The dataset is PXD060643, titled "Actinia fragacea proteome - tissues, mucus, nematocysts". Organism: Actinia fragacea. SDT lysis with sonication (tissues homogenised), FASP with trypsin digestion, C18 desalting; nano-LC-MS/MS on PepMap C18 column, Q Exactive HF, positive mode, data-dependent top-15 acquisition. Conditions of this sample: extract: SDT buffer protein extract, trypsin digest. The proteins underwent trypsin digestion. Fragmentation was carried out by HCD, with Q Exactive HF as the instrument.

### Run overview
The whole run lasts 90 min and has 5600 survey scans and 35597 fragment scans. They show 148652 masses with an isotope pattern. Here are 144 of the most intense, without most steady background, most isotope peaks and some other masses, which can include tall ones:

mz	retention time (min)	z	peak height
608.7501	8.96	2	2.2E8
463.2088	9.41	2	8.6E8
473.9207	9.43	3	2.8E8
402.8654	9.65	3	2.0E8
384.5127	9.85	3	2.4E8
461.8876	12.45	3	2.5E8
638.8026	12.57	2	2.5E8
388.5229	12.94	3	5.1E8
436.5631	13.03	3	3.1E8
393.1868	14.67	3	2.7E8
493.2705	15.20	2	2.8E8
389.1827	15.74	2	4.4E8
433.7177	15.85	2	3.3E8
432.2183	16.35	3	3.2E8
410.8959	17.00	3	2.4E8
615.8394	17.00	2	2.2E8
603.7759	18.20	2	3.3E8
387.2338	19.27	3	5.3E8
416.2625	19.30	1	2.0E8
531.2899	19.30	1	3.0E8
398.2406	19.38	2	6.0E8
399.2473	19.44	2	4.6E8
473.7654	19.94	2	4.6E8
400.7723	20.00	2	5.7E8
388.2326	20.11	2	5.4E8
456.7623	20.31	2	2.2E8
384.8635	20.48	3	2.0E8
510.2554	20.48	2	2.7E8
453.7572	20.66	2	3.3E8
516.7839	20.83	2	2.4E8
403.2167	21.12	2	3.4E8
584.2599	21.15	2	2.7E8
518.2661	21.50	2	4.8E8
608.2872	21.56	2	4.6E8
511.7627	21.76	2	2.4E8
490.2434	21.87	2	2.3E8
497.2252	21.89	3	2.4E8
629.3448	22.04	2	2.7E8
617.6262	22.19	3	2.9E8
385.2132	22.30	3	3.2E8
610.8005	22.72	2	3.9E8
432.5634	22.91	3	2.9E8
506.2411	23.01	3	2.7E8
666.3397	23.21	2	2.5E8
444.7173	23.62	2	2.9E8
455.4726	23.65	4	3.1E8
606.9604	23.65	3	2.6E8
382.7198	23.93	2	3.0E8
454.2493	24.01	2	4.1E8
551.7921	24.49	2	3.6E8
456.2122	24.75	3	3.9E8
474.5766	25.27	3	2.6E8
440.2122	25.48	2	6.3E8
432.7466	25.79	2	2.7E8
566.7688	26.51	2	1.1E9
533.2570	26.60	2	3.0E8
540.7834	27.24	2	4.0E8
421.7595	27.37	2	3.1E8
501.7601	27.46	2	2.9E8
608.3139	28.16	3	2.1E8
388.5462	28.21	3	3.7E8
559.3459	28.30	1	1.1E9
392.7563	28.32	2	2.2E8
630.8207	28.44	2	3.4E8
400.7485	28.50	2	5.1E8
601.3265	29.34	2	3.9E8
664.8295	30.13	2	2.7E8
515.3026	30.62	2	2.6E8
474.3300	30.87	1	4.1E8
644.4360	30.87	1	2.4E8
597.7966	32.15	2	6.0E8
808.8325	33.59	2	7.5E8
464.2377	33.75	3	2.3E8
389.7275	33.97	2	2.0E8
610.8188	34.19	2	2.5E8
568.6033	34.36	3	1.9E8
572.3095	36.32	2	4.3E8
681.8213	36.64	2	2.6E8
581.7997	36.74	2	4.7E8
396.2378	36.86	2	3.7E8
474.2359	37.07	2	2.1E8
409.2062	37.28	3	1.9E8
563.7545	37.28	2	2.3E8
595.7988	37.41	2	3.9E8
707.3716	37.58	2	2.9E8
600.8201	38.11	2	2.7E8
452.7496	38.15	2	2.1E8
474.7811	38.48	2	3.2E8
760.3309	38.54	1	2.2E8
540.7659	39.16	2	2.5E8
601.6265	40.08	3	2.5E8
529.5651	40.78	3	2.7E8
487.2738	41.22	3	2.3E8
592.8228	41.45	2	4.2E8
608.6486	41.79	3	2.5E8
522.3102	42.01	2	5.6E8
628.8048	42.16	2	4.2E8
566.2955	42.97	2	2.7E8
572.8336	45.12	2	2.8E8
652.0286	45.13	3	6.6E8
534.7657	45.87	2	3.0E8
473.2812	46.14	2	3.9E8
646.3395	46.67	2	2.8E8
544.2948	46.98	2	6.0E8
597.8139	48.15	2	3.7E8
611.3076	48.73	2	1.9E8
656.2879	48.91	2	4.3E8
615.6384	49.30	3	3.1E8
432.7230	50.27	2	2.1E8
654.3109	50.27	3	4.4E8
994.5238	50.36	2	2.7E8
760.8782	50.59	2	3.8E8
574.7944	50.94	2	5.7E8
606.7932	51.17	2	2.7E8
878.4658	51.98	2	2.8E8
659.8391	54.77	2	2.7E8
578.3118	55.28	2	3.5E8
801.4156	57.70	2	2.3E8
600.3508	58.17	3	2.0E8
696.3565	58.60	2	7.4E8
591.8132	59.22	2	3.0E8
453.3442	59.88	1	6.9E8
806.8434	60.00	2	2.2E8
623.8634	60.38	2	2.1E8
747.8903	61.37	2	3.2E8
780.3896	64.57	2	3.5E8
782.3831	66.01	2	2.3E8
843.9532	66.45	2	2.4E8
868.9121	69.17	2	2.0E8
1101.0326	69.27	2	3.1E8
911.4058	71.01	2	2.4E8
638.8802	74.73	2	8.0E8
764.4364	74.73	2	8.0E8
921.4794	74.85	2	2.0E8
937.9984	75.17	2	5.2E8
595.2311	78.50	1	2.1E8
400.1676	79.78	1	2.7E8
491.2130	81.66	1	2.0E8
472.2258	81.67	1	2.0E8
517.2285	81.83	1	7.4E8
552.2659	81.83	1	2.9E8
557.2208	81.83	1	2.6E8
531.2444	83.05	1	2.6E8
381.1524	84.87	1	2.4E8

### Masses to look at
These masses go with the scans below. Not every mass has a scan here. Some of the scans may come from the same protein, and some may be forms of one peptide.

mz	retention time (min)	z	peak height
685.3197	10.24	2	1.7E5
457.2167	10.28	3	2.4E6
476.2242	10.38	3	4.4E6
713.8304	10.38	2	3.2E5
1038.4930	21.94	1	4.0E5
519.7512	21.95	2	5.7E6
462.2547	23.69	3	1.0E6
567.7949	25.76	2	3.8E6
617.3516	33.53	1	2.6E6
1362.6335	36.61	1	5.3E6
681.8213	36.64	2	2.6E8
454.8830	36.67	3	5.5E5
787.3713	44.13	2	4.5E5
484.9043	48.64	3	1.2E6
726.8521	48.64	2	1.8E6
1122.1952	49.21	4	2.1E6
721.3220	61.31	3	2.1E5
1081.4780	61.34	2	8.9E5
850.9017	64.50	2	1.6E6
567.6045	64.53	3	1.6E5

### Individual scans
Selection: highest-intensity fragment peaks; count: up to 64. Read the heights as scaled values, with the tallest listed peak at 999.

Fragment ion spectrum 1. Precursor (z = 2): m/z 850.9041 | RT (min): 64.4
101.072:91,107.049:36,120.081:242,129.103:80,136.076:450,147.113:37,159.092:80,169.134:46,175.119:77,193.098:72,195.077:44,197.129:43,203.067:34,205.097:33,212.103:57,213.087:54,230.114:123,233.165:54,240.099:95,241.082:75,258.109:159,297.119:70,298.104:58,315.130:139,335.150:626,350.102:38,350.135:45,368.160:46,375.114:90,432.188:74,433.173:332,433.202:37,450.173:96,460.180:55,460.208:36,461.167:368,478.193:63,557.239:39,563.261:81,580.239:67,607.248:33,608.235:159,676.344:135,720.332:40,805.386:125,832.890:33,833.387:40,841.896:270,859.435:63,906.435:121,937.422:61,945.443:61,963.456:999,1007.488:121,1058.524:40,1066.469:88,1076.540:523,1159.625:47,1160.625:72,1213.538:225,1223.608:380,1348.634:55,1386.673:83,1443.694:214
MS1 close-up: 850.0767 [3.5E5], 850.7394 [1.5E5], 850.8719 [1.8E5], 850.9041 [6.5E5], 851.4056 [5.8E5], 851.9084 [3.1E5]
Assignments: 175.12 = y1, 335.15 = y2, 450.17 = y3, 563.26 = y4, 676.34 = y5, 805.39 = y6, 906.44 = y7, 963.46 = y8, 1076.54 = y9, 1223.61 = y10, 1386.67 = y11, 1443.69 = y12, 258.11 = b2, 315.13 = b3, 478.19 = b4, 945.44 = y8-H2O, 1058.52 = y9-H2O, 240.10 = b2-H2O, 241.08 = b2-NH3, 297.12 = b3-H2O, 298.10 = b3-NH3, 460.18 = b4-H2O, 461.17 = b4-NH3, 607.25 = b5-H2O, 608.24 = b5-NH3, 720.33 = b6-H2O, 1348.63 = b12-H2O, 101.07 = a1, 230.11 = a2, 841.90 = precursor-H2O^2, 350.14 = int. EGY, 368.16 = int. GYF, 120.08 = immonium F, 136.08 = immonium Y
Peptide call: QEGYFLGTELIDC(+57.02)R
Estimated probability: 99%

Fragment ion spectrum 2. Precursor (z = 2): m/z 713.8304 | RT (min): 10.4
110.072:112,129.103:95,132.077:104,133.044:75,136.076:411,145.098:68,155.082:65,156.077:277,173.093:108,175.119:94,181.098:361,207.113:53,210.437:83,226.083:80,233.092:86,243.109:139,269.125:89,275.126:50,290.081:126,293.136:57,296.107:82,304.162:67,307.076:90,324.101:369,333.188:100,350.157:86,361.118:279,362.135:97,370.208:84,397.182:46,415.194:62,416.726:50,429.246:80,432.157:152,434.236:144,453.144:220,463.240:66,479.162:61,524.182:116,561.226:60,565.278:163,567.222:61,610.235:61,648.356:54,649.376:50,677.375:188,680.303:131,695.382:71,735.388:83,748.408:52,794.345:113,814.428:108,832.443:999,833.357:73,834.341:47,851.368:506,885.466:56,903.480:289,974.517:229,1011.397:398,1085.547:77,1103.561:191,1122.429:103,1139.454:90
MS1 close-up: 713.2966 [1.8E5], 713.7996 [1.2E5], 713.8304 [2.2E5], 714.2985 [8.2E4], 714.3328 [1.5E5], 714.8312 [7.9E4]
Assignments: 156.08 = y1, 293.14 = y2, 350.16 = y3, 463.24 = y4, 648.36 = y5, 735.39 = y6, 832.44 = y7, 416.73 = y7^2, 903.48 = y8, 974.52 = y9, 1103.56 = y10, 324.10 = b2, 453.14 = b3, 524.18 = b4, 275.13 = y2-H2O, 814.43 = y7-H2O, 885.47 = y8-H2O, 1085.55 = y10-H2O, 296.11 = a2, 290.08 = int. C(+57.02)E, 361.12 = int. C(+57.02)EA, 370.21 = int. PSK(+57.02), 432.16 = int. C(+57.02)EAA, 677.38 = int. PSK(+57.02)LGH, 110.07 = immonium H, 133.04 = immonium C(cam), 136.08 = immonium Y
Peptide call: YC(+57.02)EAAPSK(+57.02)LGHH
Estimated probability: 90%

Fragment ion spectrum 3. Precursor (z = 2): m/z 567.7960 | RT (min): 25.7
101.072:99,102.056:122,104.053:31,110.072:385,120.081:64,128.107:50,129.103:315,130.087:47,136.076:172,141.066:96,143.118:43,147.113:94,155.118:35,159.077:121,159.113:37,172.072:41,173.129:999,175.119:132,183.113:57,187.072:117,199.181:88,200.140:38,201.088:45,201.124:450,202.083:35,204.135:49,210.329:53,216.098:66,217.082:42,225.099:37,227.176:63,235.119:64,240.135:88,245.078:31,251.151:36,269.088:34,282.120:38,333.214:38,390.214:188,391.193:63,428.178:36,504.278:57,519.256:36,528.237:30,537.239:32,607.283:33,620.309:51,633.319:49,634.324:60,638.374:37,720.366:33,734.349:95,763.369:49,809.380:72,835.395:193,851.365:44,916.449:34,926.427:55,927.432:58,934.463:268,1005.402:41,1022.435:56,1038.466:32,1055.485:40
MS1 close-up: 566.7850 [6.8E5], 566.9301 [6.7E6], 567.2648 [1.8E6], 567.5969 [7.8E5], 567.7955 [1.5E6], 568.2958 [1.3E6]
Assignments: 147.11 = y1, 204.14 = y2, 390.21 = y3, 519.26 = y4, 620.31 = y5, 734.35 = y6, 835.40 = y7, 934.46 = y8, 201.12 = b2, 129.10 = y1-H2O, 130.09 = y1-NH3, 916.45 = y8-H2O, 183.11 = b2-H2O, 173.13 = a2, 216.10 = int. TN, 102.06 = immonium E
Peptide call: TVVTNTEWGK
Estimated probability: 99%

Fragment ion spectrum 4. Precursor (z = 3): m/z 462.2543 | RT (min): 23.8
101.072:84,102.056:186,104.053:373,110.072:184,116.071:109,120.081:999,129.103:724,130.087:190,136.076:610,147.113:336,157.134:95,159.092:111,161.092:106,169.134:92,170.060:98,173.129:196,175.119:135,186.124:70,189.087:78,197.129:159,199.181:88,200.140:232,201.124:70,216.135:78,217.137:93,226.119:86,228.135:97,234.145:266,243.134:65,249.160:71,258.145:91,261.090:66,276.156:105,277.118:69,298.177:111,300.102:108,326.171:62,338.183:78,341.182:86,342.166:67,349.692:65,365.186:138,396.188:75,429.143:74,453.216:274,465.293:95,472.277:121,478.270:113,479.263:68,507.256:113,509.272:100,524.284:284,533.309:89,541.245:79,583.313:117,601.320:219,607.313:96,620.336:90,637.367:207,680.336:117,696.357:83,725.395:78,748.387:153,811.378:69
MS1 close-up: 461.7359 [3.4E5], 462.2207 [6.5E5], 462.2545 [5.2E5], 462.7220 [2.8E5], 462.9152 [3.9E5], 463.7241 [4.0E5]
Assignments: nothing assigned
Peptide call: no confident match

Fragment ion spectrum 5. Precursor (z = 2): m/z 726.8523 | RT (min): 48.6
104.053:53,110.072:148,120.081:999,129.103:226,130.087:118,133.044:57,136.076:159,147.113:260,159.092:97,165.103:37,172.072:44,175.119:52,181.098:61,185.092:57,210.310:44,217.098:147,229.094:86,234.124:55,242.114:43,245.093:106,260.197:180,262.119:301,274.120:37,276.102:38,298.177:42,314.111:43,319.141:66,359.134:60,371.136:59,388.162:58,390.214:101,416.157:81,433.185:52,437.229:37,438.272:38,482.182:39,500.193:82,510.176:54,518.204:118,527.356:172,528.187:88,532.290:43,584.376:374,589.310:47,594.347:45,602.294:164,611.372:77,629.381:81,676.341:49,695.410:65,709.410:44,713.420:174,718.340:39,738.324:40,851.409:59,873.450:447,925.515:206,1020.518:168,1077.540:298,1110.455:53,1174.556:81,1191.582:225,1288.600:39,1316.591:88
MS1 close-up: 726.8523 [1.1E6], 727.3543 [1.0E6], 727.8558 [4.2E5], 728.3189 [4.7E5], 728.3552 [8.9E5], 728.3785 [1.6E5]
Assignments: 147.11 = y1, 260.20 = y2, 527.36 = y5, 584.38 = y6, 713.42 = y7, 873.45 = y8, 437.23 = y8^2, 1020.52 = y9, 1077.54 = y10, 1191.58 = y11, 262.12 = b2, 433.19 = b4, 129.10 = y1-H2O, 130.09 = y1-NH3, 695.41 = y7-H2O, 1174.56 = y11-NH3, 245.09 = b2-NH3, 359.13 = b3-NH3, 416.16 = b4-NH3, 234.12 = a2, 718.34 = precursor-NH3^2, 172.07 = int. NG, 229.09 = int. NN, 319.14 = int. NGF, 120.08 = immonium F, 133.04 = immonium C(cam)
Peptide call: FNNGFC(+57.02)EGPGLLK
Estimated probability: 99%

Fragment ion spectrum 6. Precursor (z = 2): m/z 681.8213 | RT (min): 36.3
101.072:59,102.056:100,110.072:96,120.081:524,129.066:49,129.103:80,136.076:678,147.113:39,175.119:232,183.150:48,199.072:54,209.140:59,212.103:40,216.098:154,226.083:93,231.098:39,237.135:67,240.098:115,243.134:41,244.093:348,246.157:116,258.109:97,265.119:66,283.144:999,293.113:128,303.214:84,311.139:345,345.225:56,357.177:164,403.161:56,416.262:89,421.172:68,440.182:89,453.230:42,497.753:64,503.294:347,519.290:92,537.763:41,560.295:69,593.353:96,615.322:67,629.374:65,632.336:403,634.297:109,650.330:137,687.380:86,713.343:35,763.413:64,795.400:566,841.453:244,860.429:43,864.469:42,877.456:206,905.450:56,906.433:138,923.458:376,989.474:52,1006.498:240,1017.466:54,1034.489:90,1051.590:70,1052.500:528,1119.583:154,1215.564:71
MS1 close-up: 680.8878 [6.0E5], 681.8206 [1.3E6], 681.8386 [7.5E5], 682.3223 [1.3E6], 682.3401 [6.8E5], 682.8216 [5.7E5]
Assignments: 175.12 = y1, 246.16 = y2, 345.23 = y3, 416.26 = y4, 503.29 = y5, 632.34 = y6, 795.40 = y7, 923.46 = y8, 1052.50 = y9, 1215.56 = y10, 311.14 = b2, 440.18 = b3, 905.45 = y8-H2O, 906.43 = y8-NH3, 453.23 = y8-H2O^2, 1034.49 = y9-H2O, 283.14 = a2, 240.10 = int. EQ-H2O, 258.11 = int. EQ, 265.12 = int. YE-CO, 293.11 = int. YE, 403.16 = int. YEQ-H2O, 421.17 = int. YEQ, 101.07 = immonium Q, 102.06 = immonium E, 120.08 = immonium F, 136.08 = immonium Y
Peptide call: FYEQYESAVAR
Estimated probability: 99%
Looks chimeric with: NELENLMSEKR/2 at m/z 681.84, with 244.09 = b2, 303.21 = y2, 357.18 = b3, 519.29 = y4, 650.33 = y5, 713.34 = b6, 763.41 = y6, 877.46 = y7, 1006.50 = y8, 1119.58 = y9

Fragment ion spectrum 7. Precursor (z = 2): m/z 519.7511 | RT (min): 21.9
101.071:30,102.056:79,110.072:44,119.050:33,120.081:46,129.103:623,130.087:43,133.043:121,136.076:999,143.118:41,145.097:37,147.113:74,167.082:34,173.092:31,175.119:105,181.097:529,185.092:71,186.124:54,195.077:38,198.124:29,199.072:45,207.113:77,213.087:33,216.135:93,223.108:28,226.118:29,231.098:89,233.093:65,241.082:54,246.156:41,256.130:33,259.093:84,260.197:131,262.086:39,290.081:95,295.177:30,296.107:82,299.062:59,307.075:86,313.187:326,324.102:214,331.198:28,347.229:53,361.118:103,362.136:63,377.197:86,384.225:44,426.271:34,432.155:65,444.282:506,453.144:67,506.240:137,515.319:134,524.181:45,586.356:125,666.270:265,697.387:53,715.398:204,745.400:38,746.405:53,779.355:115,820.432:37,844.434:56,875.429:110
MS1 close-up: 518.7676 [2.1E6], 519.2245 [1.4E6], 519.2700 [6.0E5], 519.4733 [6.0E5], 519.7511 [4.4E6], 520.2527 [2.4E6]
Relative to scan 2, this peptide measures about 388.16 Da lighter. The peaks in common include that scan's b2, b3 and b4. Shifted by that mass: scan 2's y5 to 260.20 (y2 here), y6 to 347.23 (y3 here), y7 to 444.28 (y4 here), y8 to 515.32 (y5 here), y9 to 586.36 (y6 here).
Assignments: 260.20 = y2, 347.23 = y3, 444.28 = y4, 515.32 = y5, 586.36 = y6, 715.40 = y7, 875.43 = y8, 324.10 = b2, 453.14 = b3, 524.18 = b4, 426.27 = y4-H2O, 697.39 = y7-H2O, 296.11 = a2, 256.13 = int. APS, 295.18 = int. PSK-H2O, 313.19 = int. PSK, 361.12 = int. C(+57.02)EA, 384.23 = int. APSK, 432.16 = int. C(+57.02)EAA, 102.06 = immonium E, 133.04 = immonium C(cam), 136.08 = immonium Y
Peptide call: YC(+57.02)EAAPSKL
Estimated probability: 99%

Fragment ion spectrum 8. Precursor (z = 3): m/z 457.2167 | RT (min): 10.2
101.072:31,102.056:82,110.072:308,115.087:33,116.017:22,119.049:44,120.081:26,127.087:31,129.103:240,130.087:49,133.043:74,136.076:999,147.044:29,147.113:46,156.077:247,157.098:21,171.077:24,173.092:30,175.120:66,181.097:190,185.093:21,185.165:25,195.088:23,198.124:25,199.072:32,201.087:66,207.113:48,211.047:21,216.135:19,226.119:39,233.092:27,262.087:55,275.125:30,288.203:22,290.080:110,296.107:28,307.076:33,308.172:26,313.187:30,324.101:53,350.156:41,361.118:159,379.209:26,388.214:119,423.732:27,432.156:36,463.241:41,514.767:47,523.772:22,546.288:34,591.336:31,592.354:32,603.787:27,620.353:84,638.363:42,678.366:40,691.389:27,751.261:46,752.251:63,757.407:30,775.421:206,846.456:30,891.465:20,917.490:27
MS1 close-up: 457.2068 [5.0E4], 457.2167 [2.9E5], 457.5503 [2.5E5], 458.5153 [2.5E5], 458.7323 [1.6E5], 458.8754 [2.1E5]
Against scan 2, the neutral mass is about 57.02 Da lighter. The peaks in common include that scan's b2, y1, y3 and y4. Moved by the same mass, divided by the ion's charge: scan 2's y5 to 591.34, y6 to 678.37, y7 to 775.42, y7^2 to 388.21, y8 to 846.46.
Assignments: 156.08 = y1, 350.16 = y3, 463.24 = y4, 591.34 = y5, 678.37 = y6, 775.42 = y7, 388.21 = y7^2, 846.46 = y8, 423.73 = y8^2, 917.49 = y9, 523.77 = y10^2, 603.79 = y11^2, 324.10 = b2, 275.13 = y2-H2O, 757.41 = y7-H2O, 379.21 = y7-H2O^2, 514.77 = y10-H2O^2, 296.11 = a2, 157.10 = int. PS-CO, 173.09 = int. EA-CO, 185.09 = int. PS, 195.09 = int. GH, 198.12 = int. SK-H2O, 201.09 = int. EA, 216.14 = int. SK, 262.09 = int. C(+57.02)E-CO, 290.08 = int. C(+57.02)E, 308.17 = int. LGH, 313.19 = int. PSK, 361.12 = int. C(+57.02)EA, 432.16 = int. C(+57.02)EAA, 620.35 = int. PSKLGH, 102.06 = immonium E, 110.07 = immonium H, 133.04 = immonium C(cam), 136.08 = immonium Y
Peptide call: YC(+57.02)EAAPSKLGHH
Estimated probability: 99%

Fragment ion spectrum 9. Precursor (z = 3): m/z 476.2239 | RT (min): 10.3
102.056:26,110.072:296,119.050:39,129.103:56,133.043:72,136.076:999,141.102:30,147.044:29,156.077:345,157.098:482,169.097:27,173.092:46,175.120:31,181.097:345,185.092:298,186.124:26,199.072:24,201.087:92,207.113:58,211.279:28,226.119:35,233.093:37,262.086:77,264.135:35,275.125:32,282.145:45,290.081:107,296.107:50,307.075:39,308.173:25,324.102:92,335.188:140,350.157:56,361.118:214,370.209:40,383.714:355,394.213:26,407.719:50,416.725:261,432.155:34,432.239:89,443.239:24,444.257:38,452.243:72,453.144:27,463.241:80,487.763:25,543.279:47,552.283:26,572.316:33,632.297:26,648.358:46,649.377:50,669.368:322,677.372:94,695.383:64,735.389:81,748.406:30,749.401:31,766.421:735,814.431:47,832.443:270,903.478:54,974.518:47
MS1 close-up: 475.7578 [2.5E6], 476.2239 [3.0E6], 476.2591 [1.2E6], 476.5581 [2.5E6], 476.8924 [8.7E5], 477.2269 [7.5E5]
The same neutral mass as scan 2, at another charge and at about the same time. Recurring here: that scan's y3, y4, y5, y6, y7, y7^2, y8 and y9.
Assignments: 156.08 = y1, 350.16 = y3, 463.24 = y4, 648.36 = y5, 735.39 = y6, 832.44 = y7, 416.73 = y7^2, 903.48 = y8, 452.24 = y8^2, 974.52 = y9, 487.76 = y9^2, 552.28 = y10^2, 632.30 = y11^2, 324.10 = b2, 453.14 = b3, 275.13 = y2-H2O, 814.43 = y7-H2O, 407.72 = y7-H2O^2, 443.24 = y8-H2O^2, 543.28 = y10-H2O^2, 296.11 = a2, 141.10 = int. AP-CO, 157.10 = int. PS-CO, 169.10 = int. AP, 173.09 = int. EA-CO, 185.09 = int. PS, 201.09 = int. EA, 262.09 = int. C(+57.02)E-CO, 290.08 = int. C(+57.02)E, 308.17 = int. LGH, 361.12 = int. C(+57.02)EA, 370.21 = int. PSK(+57.02), 432.16 = int. C(+57.02)EAA, 677.37 = int. PSK(+57.02)LGH, 102.06 = immonium E, 110.07 = immonium H, 133.04 = immonium C(cam), 136.08 = immonium Y
Peptide call: YC(+57.02)EAAPSK(+57.02)LGHH
Estimated probability: 90%

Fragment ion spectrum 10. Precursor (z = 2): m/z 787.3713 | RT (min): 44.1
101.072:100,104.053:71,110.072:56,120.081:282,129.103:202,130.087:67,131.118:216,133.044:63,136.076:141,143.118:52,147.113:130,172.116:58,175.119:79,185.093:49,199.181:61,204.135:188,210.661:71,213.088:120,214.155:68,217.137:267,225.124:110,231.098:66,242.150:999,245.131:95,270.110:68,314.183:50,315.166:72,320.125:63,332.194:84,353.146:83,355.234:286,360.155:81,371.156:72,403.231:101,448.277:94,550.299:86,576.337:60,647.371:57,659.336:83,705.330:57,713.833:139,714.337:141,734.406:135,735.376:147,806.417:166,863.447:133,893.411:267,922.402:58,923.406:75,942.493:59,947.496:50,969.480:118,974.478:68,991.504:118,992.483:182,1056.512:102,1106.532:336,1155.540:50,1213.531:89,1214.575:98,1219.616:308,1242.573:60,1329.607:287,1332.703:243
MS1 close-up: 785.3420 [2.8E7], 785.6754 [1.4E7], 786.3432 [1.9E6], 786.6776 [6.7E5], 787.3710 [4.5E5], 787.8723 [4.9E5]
Assignments: 147.11 = y1, 204.14 = y2, 332.19 = y3, 403.23 = y4, 550.30 = y5, 735.38 = y7, 806.42 = y8, 969.48 = y9, 1056.51 = y10, 1214.58 = y12, 1329.61 = y13, 713.83 = y14^2, 245.13 = b2, 360.16 = b3, 129.10 = y1-H2O, 130.09 = y1-NH3, 314.18 = y3-H2O, 315.17 = y3-NH3, 217.14 = a2, 270.11 = int. PDG, 371.16 = int. PDGT, 101.07 = immonium Q, 120.08 = immonium F, 136.08 = immonium Y, 714.34 = y14^2 13C
Peptide call: FPDGTSYAGQFAQGK
Estimated probability: 99%
Looks chimeric with: LQILDQESAQSTLK/2 at m/z 787.43, with 242.15 = b2, 355.23 = b3, 448.28 = y4, 576.34 = y5, 647.37 = y6, 734.41 = y7, 863.45 = y8, 991.50 = y9, 1106.53 = y10, 1219.62 = y11, 1332.70 = y12

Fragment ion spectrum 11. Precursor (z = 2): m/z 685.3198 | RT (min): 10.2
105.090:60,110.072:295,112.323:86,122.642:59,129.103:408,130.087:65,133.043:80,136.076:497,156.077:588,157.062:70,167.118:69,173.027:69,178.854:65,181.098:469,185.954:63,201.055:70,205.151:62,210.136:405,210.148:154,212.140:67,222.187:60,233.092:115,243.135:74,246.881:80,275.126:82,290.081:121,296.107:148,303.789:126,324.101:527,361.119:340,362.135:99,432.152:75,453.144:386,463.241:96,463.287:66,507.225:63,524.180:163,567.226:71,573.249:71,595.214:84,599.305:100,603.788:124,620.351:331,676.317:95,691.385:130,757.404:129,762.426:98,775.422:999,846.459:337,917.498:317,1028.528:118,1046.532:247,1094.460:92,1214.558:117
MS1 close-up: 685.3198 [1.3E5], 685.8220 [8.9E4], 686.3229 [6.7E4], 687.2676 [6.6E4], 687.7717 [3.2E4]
The same neutral mass as scan 8, in a different charge state and at about the same time. The peaks in common include scan 8's b2, y1, y4, y7, y8, y9 and y11^2.
Assignments: 156.08 = y1, 463.24 = y4, 775.42 = y7, 846.46 = y8, 917.50 = y9, 1046.53 = y10, 603.79 = y11^2, 324.10 = b2, 453.14 = b3, 524.18 = b4, 595.21 = b5, 1214.56 = b11, 275.13 = y2-H2O, 757.40 = y7-H2O, 1028.53 = y10-H2O, 296.11 = a2, 567.23 = a5, 676.32 = precursor-H2O^2, 290.08 = int. C(+57.02)E, 361.12 = int. C(+57.02)EA, 432.15 = int. C(+57.02)EAA, 620.35 = int. PSKLGH, 110.07 = immonium H, 133.04 = immonium C(cam), 136.08 = immonium Y
Peptide call: YC(+57.02)EAAPSKLGHH
Estimated probability: 99%

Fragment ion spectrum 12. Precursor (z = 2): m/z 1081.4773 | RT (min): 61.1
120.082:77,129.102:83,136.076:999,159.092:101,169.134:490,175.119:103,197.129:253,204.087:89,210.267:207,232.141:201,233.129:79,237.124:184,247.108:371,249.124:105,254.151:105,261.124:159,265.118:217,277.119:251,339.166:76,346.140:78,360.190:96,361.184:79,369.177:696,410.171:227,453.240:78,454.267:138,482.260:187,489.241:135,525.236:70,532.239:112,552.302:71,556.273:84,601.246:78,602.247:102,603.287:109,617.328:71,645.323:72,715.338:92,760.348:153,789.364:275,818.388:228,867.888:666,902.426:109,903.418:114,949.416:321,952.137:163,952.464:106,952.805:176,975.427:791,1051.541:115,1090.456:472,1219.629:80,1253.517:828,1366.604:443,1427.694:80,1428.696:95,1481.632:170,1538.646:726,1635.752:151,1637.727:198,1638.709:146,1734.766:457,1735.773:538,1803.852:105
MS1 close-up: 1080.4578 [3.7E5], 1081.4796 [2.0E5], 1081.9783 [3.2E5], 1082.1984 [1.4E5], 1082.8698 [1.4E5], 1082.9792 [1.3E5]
Assignments: 175.12 = y1, 232.14 = y2, 361.18 = y3, 489.24 = y4, 603.29 = y5, 789.36 = y6, 975.43 = y8, 1090.46 = y9, 1253.52 = y10, 1366.60 = y11, 1481.63 = y12, 1538.65 = y13, 1637.73 = y14, 1734.77 = y15, 867.89 = y15^2, 949.42 = y16^2, 265.12 = b2, 525.24 = b4, 247.11 = b2-H2O, 410.17 = b3-H2O, 237.12 = a2, 169.13 = int. PV-CO, 197.13 = int. PV, 233.13 = int. YP-CO, 254.15 = int. PVG, 261.12 = int. YP, 360.19 = int. YPV, 369.18 = int. PVGD, 482.26 = int. PVGDI, 645.32 = int. PVGDIY, 136.08 = immonium Y, 159.09 = immonium W, 1735.77 = y15 13C
Peptide call: YTYPVGDIYDGEWNQEGR
Estimated probability: 99%

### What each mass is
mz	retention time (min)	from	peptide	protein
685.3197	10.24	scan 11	YC(+57.02)EAAPSKLGHH	GFP-like non-fluorescent chromoprotein FP595 (A0A6P8H3W9)
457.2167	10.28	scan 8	YC(+57.02)EAAPSKLGHH	GFP-like non-fluorescent chromoprotein FP595 (A0A6P8H3W9)
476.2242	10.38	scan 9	YC(+57.02)EAAPSK(+57.02)LGHH	GFP-like non-fluorescent chromoprotein FP595 (A0A6P8H3W9)
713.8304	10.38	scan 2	YC(+57.02)EAAPSK(+57.02)LGHH	GFP-like non-fluorescent chromoprotein FP595 (A0A6P8H3W9)
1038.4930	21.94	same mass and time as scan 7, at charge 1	YC(+57.02)EAAPSKL	GFP-like non-fluorescent chromoprotein FP595 (A0A6P8H3W9)
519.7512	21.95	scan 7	YC(+57.02)EAAPSKL	GFP-like non-fluorescent chromoprotein FP595 (A0A6P8H3W9)
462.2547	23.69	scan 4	unknown	-
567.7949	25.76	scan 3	TVVTNTEWGK	MORN repeat-containing protein 4-like (A0A6P8HCG5)
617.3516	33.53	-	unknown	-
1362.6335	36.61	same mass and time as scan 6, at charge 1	FYEQYESAVAR	GFP-like non-fluorescent chromoprotein FP595 (A0A6P8H3W9)
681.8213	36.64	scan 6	FYEQYESAVAR	GFP-like non-fluorescent chromoprotein FP595 (A0A6P8H3W9)
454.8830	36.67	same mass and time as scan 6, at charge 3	FYEQYESAVAR	GFP-like non-fluorescent chromoprotein FP595 (A0A6P8H3W9)
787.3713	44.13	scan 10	FPDGTSYAGQFAQGK	MORN repeat-containing protein 4-like (A0A6P8HCG5)
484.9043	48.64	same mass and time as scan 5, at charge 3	FNNGFC(+57.02)EGPGLLK	MORN repeat-containing protein 4-like (A0A6P8HCG5)
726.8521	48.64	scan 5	FNNGFC(+57.02)EGPGLLK	MORN repeat-containing protein 4-like (A0A6P8HCG5)
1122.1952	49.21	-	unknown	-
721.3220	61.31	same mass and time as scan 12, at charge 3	YTYPVGDIYDGEWNQEGR	MORN repeat-containing protein 4-like (A0A6P8HCG5)
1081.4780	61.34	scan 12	YTYPVGDIYDGEWNQEGR	MORN repeat-containing protein 4-like (A0A6P8HCG5)
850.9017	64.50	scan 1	QEGYFLGTELIDC(+57.02)R	MORN repeat-containing protein 4-like (A0A6P8HCG5)
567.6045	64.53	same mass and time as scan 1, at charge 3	QEGYFLGTELIDC(+57.02)R	MORN repeat-containing protein 4-like (A0A6P8HCG5)

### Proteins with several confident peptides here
- Scans 1, 3, 5, 10 and 12: 5 peptides of MORN repeat-containing protein 4-like (LOC116289962, A0A6P8HCG5, Actinia tenebrosa). These scans cover residues 12-29, 48-75, 117-130 and 152-161 of its 166 residues.
- Scans 2, 6, 7, 8, 9 and 11: 3 peptides of GFP-like non-fluorescent chromoprotein FP595 (LOC116287602, A0A6P8H3W9, Actinia tenebrosa). These scans cover residues 209-231 of its 231 residues.